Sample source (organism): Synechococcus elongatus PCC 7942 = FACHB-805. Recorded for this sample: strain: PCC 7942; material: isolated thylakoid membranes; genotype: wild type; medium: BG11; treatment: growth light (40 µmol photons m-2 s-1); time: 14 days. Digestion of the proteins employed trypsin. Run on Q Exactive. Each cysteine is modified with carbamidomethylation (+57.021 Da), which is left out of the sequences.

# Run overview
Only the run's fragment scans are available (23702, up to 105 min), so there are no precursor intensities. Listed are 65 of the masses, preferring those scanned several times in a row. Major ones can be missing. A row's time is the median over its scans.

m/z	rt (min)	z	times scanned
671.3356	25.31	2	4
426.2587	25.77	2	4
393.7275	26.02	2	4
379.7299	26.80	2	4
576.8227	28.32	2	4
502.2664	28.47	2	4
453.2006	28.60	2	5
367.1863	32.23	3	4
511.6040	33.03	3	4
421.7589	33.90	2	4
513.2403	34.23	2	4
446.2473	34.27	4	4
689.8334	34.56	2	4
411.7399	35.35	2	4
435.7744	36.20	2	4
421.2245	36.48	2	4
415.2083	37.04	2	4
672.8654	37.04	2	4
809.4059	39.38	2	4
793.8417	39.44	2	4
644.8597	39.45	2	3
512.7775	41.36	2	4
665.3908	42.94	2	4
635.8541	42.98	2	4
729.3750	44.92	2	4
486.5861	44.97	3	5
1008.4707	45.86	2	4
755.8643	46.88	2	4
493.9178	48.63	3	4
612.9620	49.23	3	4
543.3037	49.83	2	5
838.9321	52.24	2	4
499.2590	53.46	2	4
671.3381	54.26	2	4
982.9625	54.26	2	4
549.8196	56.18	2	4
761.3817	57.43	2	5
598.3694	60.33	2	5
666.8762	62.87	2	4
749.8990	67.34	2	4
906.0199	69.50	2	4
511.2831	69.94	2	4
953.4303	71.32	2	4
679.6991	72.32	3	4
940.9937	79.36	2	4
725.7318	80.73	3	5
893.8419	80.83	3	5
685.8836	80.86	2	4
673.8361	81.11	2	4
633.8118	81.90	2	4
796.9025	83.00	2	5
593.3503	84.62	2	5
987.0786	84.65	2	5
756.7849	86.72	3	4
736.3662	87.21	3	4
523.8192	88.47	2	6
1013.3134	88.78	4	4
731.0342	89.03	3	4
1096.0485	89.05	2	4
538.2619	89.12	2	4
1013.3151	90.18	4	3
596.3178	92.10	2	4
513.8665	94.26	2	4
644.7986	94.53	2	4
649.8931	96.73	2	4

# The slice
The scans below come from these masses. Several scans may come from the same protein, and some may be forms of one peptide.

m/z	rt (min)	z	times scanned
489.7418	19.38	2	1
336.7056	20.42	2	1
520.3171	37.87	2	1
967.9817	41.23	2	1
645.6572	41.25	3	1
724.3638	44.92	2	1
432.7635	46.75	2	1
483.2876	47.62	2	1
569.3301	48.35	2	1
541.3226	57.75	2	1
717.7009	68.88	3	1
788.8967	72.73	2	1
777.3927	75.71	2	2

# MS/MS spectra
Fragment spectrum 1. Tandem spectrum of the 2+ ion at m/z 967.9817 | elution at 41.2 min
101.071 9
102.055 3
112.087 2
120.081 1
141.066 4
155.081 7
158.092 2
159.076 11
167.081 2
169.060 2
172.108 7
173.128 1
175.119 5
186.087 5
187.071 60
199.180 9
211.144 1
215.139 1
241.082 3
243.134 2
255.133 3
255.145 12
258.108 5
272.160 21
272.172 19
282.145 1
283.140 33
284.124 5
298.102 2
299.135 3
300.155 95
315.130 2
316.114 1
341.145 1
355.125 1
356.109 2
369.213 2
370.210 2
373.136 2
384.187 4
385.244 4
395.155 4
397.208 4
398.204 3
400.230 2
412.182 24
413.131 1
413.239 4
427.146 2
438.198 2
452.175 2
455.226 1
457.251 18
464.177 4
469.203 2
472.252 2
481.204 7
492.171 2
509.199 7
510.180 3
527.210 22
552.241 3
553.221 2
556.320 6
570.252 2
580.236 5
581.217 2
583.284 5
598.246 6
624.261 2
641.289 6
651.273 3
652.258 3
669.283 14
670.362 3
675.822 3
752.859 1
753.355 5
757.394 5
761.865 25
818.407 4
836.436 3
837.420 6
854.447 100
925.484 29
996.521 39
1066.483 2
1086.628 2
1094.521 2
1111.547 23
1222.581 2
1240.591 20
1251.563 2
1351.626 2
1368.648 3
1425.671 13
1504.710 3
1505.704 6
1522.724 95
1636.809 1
Ion assignments: imm(Q) 101.071 | imm(E) 102.055 | imm(R-NH3) 112.087 | internal PG 155.081 | y1-NH3 158.092 | a2 159.076 | b2-H2O 169.060 | y1 175.119 | internal GQ 186.087 | b2 187.071 | internal IP 211.144 | internal EI-CO 215.139 | internal EI 243.134 | y2-NH3 255.145 | internal QE 258.108 | a3 272.160 | y2 272.172 | b3-H2O 282.145 | internal PGQ 283.140 | internal EDA-H2O 298.102 | internal PSN 299.135 | b3 300.155 | internal GQE 315.130 | internal EDA 316.114 | internal QED-H2O 355.125 | internal QED 373.136 | a4 385.244 | internal PSNV 398.204 | y3 400.230 | internal PGQE 412.182 | b4 413.239 | internal PSNVG 455.226 | y4 457.251 | internal PGQED 527.210 | y5 556.320 | internal PSNVGQ 583.284 | internal PGQEDA 598.246 | y6 670.362 | y13-H2O²⁺ 675.822 | y15-H2O²⁺ 752.859 | y15-NH3²⁺ 753.355 | y7 757.394 | y15²⁺ 761.865 | y16²⁺ 818.407 | y8-H2O 836.436 | y8-NH3 837.420 | y8 854.447 | y9 925.484 | y10 996.521 | y11-NH3 1094.521 | y11 1111.547 | y12-H2O 1222.581 | y12 1240.591 | y13-NH3 1351.626 | y13 1368.648 | y14 1425.671 | y15-H2O 1504.710 | y15-NH3 1505.704 | y15 1522.724
Proposed sequence: GEIIPGQEDAAPSNVGQPR, probability 0.99

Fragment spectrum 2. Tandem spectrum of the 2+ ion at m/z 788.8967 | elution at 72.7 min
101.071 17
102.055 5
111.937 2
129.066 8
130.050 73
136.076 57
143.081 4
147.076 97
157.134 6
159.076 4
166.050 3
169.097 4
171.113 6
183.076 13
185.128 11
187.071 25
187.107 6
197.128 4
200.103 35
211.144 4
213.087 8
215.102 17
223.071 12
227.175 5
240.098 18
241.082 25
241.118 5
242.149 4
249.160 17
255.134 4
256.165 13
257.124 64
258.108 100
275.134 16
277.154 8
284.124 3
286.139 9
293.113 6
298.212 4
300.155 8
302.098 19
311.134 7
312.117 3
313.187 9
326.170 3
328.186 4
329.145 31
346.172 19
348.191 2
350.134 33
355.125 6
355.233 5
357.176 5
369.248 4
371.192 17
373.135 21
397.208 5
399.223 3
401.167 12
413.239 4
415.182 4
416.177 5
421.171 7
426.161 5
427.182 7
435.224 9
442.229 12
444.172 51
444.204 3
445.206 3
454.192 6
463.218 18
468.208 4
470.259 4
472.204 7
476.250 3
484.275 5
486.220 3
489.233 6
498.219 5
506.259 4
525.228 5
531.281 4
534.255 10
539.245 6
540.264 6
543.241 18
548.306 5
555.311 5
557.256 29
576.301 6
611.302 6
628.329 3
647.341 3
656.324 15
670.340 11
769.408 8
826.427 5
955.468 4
Ion assignments: imm(Q) 101.071 | imm(E) 102.055 | y1-H2O 129.066 | y1-NH3 130.050 | imm(Y) 136.076 | internal AA 143.081 | y1 147.076 | internal AL-CO 157.134 | internal DA-CO 159.076 | internal LG 171.113 | internal AL 185.128 | internal DA 187.071 | a2 187.107 | internal AQ 200.103 | b2 215.102 | internal LL 227.175 | internal YI-CO 249.160 | internal AAL 256.165 | y2-H2O 257.124 | y2-NH3 258.108 | y2 275.134 | internal YI 277.154 | b3 286.139 | internal EY 293.113 | internal ALL 298.212 | internal LGE 300.155 | internal DAD 302.098 | internal IAQ 313.187 | y3-NH3 329.145 | y3 346.172 | internal YIA 348.191 | internal GEY 350.134 | internal ALLG 355.233 | internal AALL 369.248 | internal DAAL 371.192 | internal DADA 373.135 | b4 401.167 | internal LLGE 413.239 | y4-NH3 442.229 | b5-H2O 454.192 | internal LGEY 463.218 | b5 472.204 | internal YIAQ 476.250 | b6-H2O 525.228 | b6 543.241 | a7 628.329 | b7 656.324 | b8 769.408 | b9 826.427 | b10 955.468
Proposed sequence: VDADAALLGEYIAQQ, probability 0.99

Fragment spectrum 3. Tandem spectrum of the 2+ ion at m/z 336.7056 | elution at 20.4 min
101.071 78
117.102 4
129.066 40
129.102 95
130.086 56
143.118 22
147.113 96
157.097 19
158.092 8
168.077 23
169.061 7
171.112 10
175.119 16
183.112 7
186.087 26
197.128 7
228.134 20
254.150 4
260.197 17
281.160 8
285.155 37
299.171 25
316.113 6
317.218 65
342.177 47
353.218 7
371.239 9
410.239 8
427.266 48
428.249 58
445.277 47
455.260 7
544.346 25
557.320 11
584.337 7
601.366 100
Ion assignments: a2 101.071 | b2 129.066 | y1-H2O 129.102 | y1-NH3 130.086 | internal GI-CO 143.118 | y1 147.113 | internal GV 157.097 | internal QG-CO 158.092 | internal GI 171.112 | internal QG 186.087 | b3 228.134 | y2 260.197 | internal GVQ 285.155 | internal QGI 299.171 | y3 317.218 | internal GVQG 342.177 | y4-H2O 427.266 | y4-NH3 428.249 | y4 445.277 | y5 544.346 | y6-NH3 584.337 | y6 601.366
Proposed sequence: AGVQGIK, probability 0.99

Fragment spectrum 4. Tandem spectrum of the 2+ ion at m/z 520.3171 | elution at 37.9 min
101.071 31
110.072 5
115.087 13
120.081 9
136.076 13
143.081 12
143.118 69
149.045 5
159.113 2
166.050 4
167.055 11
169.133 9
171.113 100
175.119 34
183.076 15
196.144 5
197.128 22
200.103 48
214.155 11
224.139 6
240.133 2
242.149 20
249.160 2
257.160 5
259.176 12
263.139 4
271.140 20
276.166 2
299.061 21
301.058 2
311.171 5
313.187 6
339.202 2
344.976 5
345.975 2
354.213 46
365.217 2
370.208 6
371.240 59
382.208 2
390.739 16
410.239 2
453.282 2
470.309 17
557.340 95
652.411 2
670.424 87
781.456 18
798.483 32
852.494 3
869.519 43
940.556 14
Ion assignments: imm(Q) 101.071 | internal AA-CO 115.087 | internal AA 143.081 | a2 143.118 | internal VP-CO 169.133 | b2 171.113 | y1 175.119 | internal VP 197.128 | internal AQ 200.103 | a3 214.155 | b3-H2O 224.139 | b3 242.149 | y2-NH3 257.160 | internal AAQ 271.140 | internal AQL 313.187 | y3-NH3 354.213 | b4 370.208 | y3 371.240 | y7-H2O²⁺ 390.739 | y4-NH3 453.282 | y4 470.309 | y5 557.340 | y6-H2O 652.411 | y6 670.424 | y7-NH3 781.456 | y7 798.483 | y8-NH3 852.494 | y8 869.519 | y9 940.556
Proposed sequence: VAAQLSVPVR, probability 0.99

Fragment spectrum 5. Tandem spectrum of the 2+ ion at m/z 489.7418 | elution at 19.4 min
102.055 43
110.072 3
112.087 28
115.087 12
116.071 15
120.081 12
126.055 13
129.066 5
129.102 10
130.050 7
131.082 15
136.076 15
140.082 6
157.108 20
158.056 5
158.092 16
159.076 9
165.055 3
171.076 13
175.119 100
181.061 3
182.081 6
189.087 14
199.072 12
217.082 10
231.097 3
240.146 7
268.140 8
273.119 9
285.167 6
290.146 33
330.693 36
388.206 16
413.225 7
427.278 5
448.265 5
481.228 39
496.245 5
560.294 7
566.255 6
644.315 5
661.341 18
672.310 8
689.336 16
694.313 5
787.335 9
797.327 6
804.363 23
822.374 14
Ion assignments: imm(E) 102.055 | imm(R-NH3) 112.087 | imm(F) 120.081 | y1-H2O 157.108 | y1-NH3 158.092 | y1 175.119 | b2-NH3 268.140 | y2-NH3 273.119 | b2 285.167 | y2 290.146 | b3 413.225 | parent-NH3²⁺ 481.228 | b4 560.294 | y4 566.255 | a5 661.341 | b5-NH3 672.310 | b5 689.336 | y5 694.313 | b6-NH3 787.335 | b6 804.363 | y6 822.374
Proposed sequence: RQQFEDR, probability 0.99

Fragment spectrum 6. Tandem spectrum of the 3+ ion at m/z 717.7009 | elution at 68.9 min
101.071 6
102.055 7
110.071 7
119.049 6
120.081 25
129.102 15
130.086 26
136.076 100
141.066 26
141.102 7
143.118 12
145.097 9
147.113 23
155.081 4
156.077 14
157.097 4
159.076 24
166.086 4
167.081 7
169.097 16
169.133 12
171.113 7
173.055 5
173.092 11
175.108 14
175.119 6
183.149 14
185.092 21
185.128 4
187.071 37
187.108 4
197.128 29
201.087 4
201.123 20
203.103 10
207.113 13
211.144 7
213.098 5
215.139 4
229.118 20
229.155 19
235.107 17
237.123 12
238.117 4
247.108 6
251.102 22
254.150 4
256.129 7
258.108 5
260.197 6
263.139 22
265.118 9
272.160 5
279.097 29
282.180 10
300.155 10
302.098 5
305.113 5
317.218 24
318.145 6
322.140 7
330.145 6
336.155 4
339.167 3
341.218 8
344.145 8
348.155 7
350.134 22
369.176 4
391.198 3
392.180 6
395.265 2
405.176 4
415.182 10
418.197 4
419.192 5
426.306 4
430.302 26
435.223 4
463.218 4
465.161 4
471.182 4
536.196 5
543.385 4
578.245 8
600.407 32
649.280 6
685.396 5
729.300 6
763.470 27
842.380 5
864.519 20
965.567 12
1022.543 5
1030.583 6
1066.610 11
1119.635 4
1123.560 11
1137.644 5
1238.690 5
Ion assignments: y1-H2O 129.102 | y1-NH3 130.086 | imm(Y) 136.076 | y1 147.113 | a2 159.076 | b2 187.071 | y2 260.197 | a3 272.160 | b3 300.155 | y3 317.218 | internal AYT-H2O 318.145 | internal TYG 322.140 | internal AYT 336.155 | internal GILG 341.218 | internal DID 344.145 | internal DYA 350.134 | internal IDY 392.180 | b4 415.182 | y4 430.302 | internal TYGI 435.223 | internal IDYA 463.218 | y5 543.385 | b5 578.245 | y6 600.407 | b6 649.280 | y7 763.470 | y8 864.519 | y9 965.567 | y10 1066.610 | y11-H2O 1119.635 | y11 1137.644 | y12 1238.690
Proposed sequence: ADIDYAYTTATTTYGILGIK, probability 0.99

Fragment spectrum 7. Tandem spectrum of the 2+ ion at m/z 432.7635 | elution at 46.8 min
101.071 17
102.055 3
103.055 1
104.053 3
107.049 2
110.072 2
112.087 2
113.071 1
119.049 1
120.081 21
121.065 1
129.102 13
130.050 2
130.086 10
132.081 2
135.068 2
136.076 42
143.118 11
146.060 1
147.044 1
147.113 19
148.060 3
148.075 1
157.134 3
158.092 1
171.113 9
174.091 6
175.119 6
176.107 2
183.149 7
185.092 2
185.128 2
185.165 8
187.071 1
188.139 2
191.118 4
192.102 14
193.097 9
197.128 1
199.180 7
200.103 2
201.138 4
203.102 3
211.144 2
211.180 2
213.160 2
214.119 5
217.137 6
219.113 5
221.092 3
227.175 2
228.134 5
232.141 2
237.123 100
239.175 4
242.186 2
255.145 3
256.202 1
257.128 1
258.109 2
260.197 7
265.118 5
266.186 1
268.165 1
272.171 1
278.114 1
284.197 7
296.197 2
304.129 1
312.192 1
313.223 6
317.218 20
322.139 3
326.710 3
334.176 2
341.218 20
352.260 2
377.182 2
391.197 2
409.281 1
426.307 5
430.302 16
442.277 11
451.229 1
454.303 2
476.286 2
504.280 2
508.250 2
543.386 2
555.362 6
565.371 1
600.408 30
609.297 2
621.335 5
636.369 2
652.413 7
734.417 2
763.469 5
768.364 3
Against scan 6, the neutral mass is about 1286.57 Da lighter. Recurring here: that scan's y1, y2, y3, y4, y5, y6 and y7.
Ion assignments: y1-H2O 129.102 | y1-NH3 130.086 | imm(Y) 136.076 | internal GI-CO 143.118 | y1 147.113 | internal GI 171.113 | internal YG-CO 193.097 | internal IL-CO 199.180 | internal YG 221.092 | internal IL 227.175 | a2 237.123 | y2-H2O 242.186 | y2 260.197 | b2 265.118 | internal GIL 284.197 | b3-H2O 304.129 | y3 317.218 | b3 322.139 | internal YGI 334.176 | internal GILG 341.218 | y4 430.302 | y5 543.386 | y6 600.408 | y7 763.469
Proposed sequence: TYGILGIK, probability 0.99

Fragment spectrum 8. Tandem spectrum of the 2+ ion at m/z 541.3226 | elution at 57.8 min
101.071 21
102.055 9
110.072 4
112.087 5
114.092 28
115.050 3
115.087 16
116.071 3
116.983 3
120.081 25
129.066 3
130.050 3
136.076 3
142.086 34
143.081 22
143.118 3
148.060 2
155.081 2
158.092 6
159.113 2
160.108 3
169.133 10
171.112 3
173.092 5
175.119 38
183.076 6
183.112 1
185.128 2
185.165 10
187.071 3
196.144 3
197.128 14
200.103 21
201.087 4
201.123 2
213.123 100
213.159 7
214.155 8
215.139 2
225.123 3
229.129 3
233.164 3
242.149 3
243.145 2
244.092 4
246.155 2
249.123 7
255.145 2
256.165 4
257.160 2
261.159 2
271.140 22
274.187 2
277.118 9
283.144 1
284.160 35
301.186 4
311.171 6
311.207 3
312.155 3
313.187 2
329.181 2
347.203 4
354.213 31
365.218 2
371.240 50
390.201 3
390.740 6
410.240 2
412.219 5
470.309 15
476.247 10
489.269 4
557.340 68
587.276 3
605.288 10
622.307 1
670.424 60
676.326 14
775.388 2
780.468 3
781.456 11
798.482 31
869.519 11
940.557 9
Compared with scan 4, this peptide measures about 42.01 Da heavier. The peaks in common include that scan's y1, y3, y4, y5, y6, y7, y8 and y9. Shifted by that mass: scan 4's b2 to 213.123, b3 to 284.160, b4 to 412.219.
Ion assignments: imm(Q) 101.071 | imm(R-NH3) 112.087 | a1 114.092 | internal AA-CO 115.087 | b1 142.086 | internal AA 143.081 | y1-NH3 158.092 | internal VP-CO 169.133 | y1 175.119 | internal LS-H2O 183.112 | a2 185.128 | internal VP 197.128 | internal AQ 200.103 | internal LS 201.123 | b2 213.123 | internal QL-CO 214.155 | internal QL 242.149 | a3 256.165 | y2-NH3 257.160 | internal AAQ 271.140 | y2 274.187 | b3 284.160 | internal QLS-H2O 311.171 | internal AQL 313.187 | internal QLS 329.181 | y3-NH3 354.213 | y3 371.240 | y7-H2O²⁺ 390.740 | b4 412.219 | y4 470.309 | y5 557.340 | y6 670.424 | y7-H2O 780.468 | y7-NH3 781.456 | y7 798.482 | y8 869.519 | y9 940.557
Proposed sequence: (ac)-VAAQLSVPVR, probability 0.99

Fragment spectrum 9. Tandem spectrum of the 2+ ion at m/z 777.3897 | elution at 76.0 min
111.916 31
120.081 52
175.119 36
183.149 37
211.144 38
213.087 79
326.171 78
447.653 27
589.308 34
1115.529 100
Ion assignments: y1 175.119 | a2 183.149 | b2 211.144 | internal PD 213.087 | b3 326.171 | y4 589.308 | y8 1115.529
Proposed sequence: LPDLPWQDWLDR, probability 0.90

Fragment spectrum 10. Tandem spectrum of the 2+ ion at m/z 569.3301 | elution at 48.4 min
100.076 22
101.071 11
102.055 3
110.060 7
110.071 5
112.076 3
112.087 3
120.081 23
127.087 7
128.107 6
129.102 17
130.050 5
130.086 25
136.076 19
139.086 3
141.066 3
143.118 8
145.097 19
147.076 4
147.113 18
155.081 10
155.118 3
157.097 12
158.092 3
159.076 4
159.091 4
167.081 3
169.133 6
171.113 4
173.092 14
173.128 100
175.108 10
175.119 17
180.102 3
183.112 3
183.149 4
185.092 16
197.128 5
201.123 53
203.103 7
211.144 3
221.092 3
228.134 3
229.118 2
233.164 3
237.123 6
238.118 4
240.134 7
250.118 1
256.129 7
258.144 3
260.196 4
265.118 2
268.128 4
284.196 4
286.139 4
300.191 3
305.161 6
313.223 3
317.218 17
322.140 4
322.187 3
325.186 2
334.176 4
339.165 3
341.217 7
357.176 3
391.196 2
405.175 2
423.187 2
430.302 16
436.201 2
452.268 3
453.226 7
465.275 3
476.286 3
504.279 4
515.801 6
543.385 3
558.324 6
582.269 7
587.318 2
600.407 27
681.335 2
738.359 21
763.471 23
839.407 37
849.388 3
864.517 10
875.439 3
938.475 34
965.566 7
Compared with scan 7, this peptide measures about 273.13 Da heavier. Recurring here: scan 7's y1, y2, y3, y4, y5, y6 and y7.
Ion assignments: y1-H2O 129.102 | y1-NH3 130.086 | imm(Y) 136.076 | a2 145.097 | y1 147.113 | b2-H2O 155.081 | b2 173.092 | b3-H2O 256.129 | y2 260.196 | internal GIL 284.196 | y3-NH3 300.191 | y3 317.218 | internal TYG 322.140 | internal YGI 334.176 | internal GILG 341.217 | b4-H2O 357.176 | internal TTYG 423.187 | y4 430.302 | y5 543.385 | y6 600.407 | y7 763.471 | y8 864.517 | y9 965.566
Proposed sequence: ATTTYGILGIK, probability 0.99

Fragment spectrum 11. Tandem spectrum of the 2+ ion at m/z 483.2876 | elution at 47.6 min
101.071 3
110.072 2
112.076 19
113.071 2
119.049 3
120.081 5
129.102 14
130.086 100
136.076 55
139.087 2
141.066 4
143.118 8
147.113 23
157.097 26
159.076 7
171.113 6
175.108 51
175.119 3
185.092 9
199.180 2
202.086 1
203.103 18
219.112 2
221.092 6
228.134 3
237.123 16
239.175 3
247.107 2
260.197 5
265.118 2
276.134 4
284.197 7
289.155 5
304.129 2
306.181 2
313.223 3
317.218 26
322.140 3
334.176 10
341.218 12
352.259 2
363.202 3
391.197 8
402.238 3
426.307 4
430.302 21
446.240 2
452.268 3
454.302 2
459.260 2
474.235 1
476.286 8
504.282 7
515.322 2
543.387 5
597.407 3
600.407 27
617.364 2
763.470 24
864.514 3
Against scan 7, this peptide measures about 101.05 Da heavier. Shared peaks include that scan's y1, y2, y3, y4, y5, y6 and y7.
Ion assignments: y1-H2O 129.102 | y1-NH3 130.086 | imm(Y) 136.076 | internal GI-CO 143.118 | y1 147.113 | internal GI 171.113 | a2 175.108 | b2-H2O 185.092 | b2 203.103 | internal YG 221.092 | internal TY-CO 237.123 | internal TY-H2O 247.107 | y2 260.197 | internal TY 265.118 | internal GIL 284.197 | internal TYG-H2O 304.129 | y3 317.218 | internal TYG 322.140 | internal YGI 334.176 | internal GILG 341.218 | y4 430.302 | y5 543.387 | y6 600.407 | y7 763.470 | y8 864.514
Proposed sequence: TTYGILGIK, probability 0.99

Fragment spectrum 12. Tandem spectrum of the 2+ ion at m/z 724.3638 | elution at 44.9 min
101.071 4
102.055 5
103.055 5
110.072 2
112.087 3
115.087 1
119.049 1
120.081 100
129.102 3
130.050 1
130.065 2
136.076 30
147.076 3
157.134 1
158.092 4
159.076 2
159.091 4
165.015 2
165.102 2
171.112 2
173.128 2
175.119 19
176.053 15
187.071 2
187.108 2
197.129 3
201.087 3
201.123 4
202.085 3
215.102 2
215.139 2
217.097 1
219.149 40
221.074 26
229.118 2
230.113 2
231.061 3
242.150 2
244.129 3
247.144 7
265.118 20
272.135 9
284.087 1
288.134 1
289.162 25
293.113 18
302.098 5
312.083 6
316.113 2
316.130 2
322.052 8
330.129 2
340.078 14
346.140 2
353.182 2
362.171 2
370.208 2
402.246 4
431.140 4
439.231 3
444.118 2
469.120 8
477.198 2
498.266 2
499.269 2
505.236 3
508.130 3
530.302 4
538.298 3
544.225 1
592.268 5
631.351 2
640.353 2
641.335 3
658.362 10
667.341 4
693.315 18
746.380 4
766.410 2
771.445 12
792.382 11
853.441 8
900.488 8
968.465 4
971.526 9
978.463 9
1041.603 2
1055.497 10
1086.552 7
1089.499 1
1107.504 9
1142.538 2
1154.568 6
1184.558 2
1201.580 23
Ion assignments: imm(Q) 101.071 | imm(E) 102.055 | imm(R-NH3) 112.087 | imm(F) 120.081 | y1-NH3 158.092 | internal DA-CO 159.076 | y1 175.119 | internal DA 187.071 | internal VD-CO 187.108 | internal AE 201.087 | internal VD 215.102 | a2 219.149 | internal DD 231.061 | internal IQ 242.150 | b2 247.144 | y2-NH3 272.135 | y2 289.162 | internal DDA 302.098 | internal DAE 316.113 | internal VDD 330.129 | b3 362.171 | internal IQQ 370.208 | y3 402.246 | internal DDAE 431.140 | b4 477.198 | y4 530.302 | y5-NH3 641.335 | y5 658.362 | y6 771.445 | y7 900.488 | y8 971.526 | y9 1086.552 | b10-NH3 1142.538 | y10-NH3 1184.558 | y10 1201.580
Proposed sequence: FVDDAEIQQLNR, probability 0.99

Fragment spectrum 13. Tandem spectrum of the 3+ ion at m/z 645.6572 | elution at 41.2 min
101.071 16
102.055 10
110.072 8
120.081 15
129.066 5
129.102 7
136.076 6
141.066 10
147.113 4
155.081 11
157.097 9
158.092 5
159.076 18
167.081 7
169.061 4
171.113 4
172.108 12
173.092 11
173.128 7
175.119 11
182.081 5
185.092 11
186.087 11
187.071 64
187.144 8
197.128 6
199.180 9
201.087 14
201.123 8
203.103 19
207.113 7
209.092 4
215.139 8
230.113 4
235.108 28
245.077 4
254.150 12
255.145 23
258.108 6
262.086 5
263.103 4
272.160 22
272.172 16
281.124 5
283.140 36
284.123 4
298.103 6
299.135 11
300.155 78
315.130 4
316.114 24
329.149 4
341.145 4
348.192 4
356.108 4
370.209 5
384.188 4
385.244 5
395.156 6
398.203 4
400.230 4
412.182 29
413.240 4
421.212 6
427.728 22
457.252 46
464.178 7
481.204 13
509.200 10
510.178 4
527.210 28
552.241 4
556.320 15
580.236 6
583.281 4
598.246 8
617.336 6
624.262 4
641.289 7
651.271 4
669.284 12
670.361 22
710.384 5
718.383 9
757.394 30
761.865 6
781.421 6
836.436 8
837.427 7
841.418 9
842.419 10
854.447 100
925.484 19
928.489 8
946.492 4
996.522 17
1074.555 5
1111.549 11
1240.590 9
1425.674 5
Same neutral mass as scan 1, at another charge and at about the same time. The peaks in common include that scan's y7, y8, y9, y10, y11, y12, y14 and y15²⁺.
Ion assignments: imm(Q) 101.071 | imm(E) 102.055 | internal VG-CO 129.102 | internal PG 155.081 | internal VG 157.097 | y1-NH3 158.092 | a2 159.076 | internal PS-H2O 167.081 | b2-H2O 169.061 | y1 175.119 | internal PS 185.092 | internal GQ 186.087 | b2 187.071 | internal QE-CO 230.113 | internal ED 245.077 | y2-NH3 255.145 | internal QE 258.108 | a3 272.160 | y2 272.172 | internal PSN-H2O 281.124 | internal PGQ 283.140 | internal EDA-H2O 298.103 | internal PSN 299.135 | b3 300.155 | internal GQE 315.130 | internal EDA 316.114 | a4 385.244 | internal PSNV 398.203 | y3 400.230 | internal PGQE 412.182 | b4 413.240 | y8²⁺ 427.728 | y4 457.252 | internal PGQED 527.210 | y5 556.320 | internal PSNVGQ 583.281 | internal PGQEDA 598.246 | y6 670.361 | y7 757.394 | y15²⁺ 761.865 | y8-H2O 836.436 | y8-NH3 837.427 | y8 854.447 | y9 925.484 | y10 996.522 | y11 1111.549 | y12 1240.590 | y14 1425.674
Proposed sequence: GEIIPGQEDAAPSNVGQPR, probability 0.99

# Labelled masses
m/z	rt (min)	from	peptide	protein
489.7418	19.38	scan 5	RQQFEDR	rpsC
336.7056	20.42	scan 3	AGVQGIK	rpsC
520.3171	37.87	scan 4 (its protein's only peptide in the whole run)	VAAQLSVPVR	Uncharacterized protein (Q31QT6) (rests on one peptide)
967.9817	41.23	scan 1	GEIIPGQEDAAPSNVGQPR	rpsC
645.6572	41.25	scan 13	GEIIPGQEDAAPSNVGQPR	rpsC
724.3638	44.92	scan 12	FVDDAEIQQLNR	ybeY
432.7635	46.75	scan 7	TYGILGIK	rpsC
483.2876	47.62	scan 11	TTYGILGIK	rpsC
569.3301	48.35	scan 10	ATTTYGILGIK	rpsC
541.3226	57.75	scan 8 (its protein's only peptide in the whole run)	(ac)-VAAQLSVPVR	Uncharacterized protein (Q31QT6) (rests on one peptide)
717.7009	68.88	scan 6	ADIDYAYTTATTTYGILGIK	rpsC
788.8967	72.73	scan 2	VDADAALLGEYIAQQ	rpsC
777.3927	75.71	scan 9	LPDLPWQDWLDR	ybeY

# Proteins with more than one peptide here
- Scans 1, 2, 3, 5, 6, 7, 10, 11 and 13: 8 peptides of Small ribosomal subunit protein uS3 (rpsC, Q31L13). These scans cover residues 112-126, 147-153, 183-202, 208-226 and 234-240 of its 244 residues.
- Scans 9 and 12: 2 peptides of Endoribonuclease YbeY (ybeY, Q31R85). These scans cover residues 16-27 and 51-62 of its 174 residues.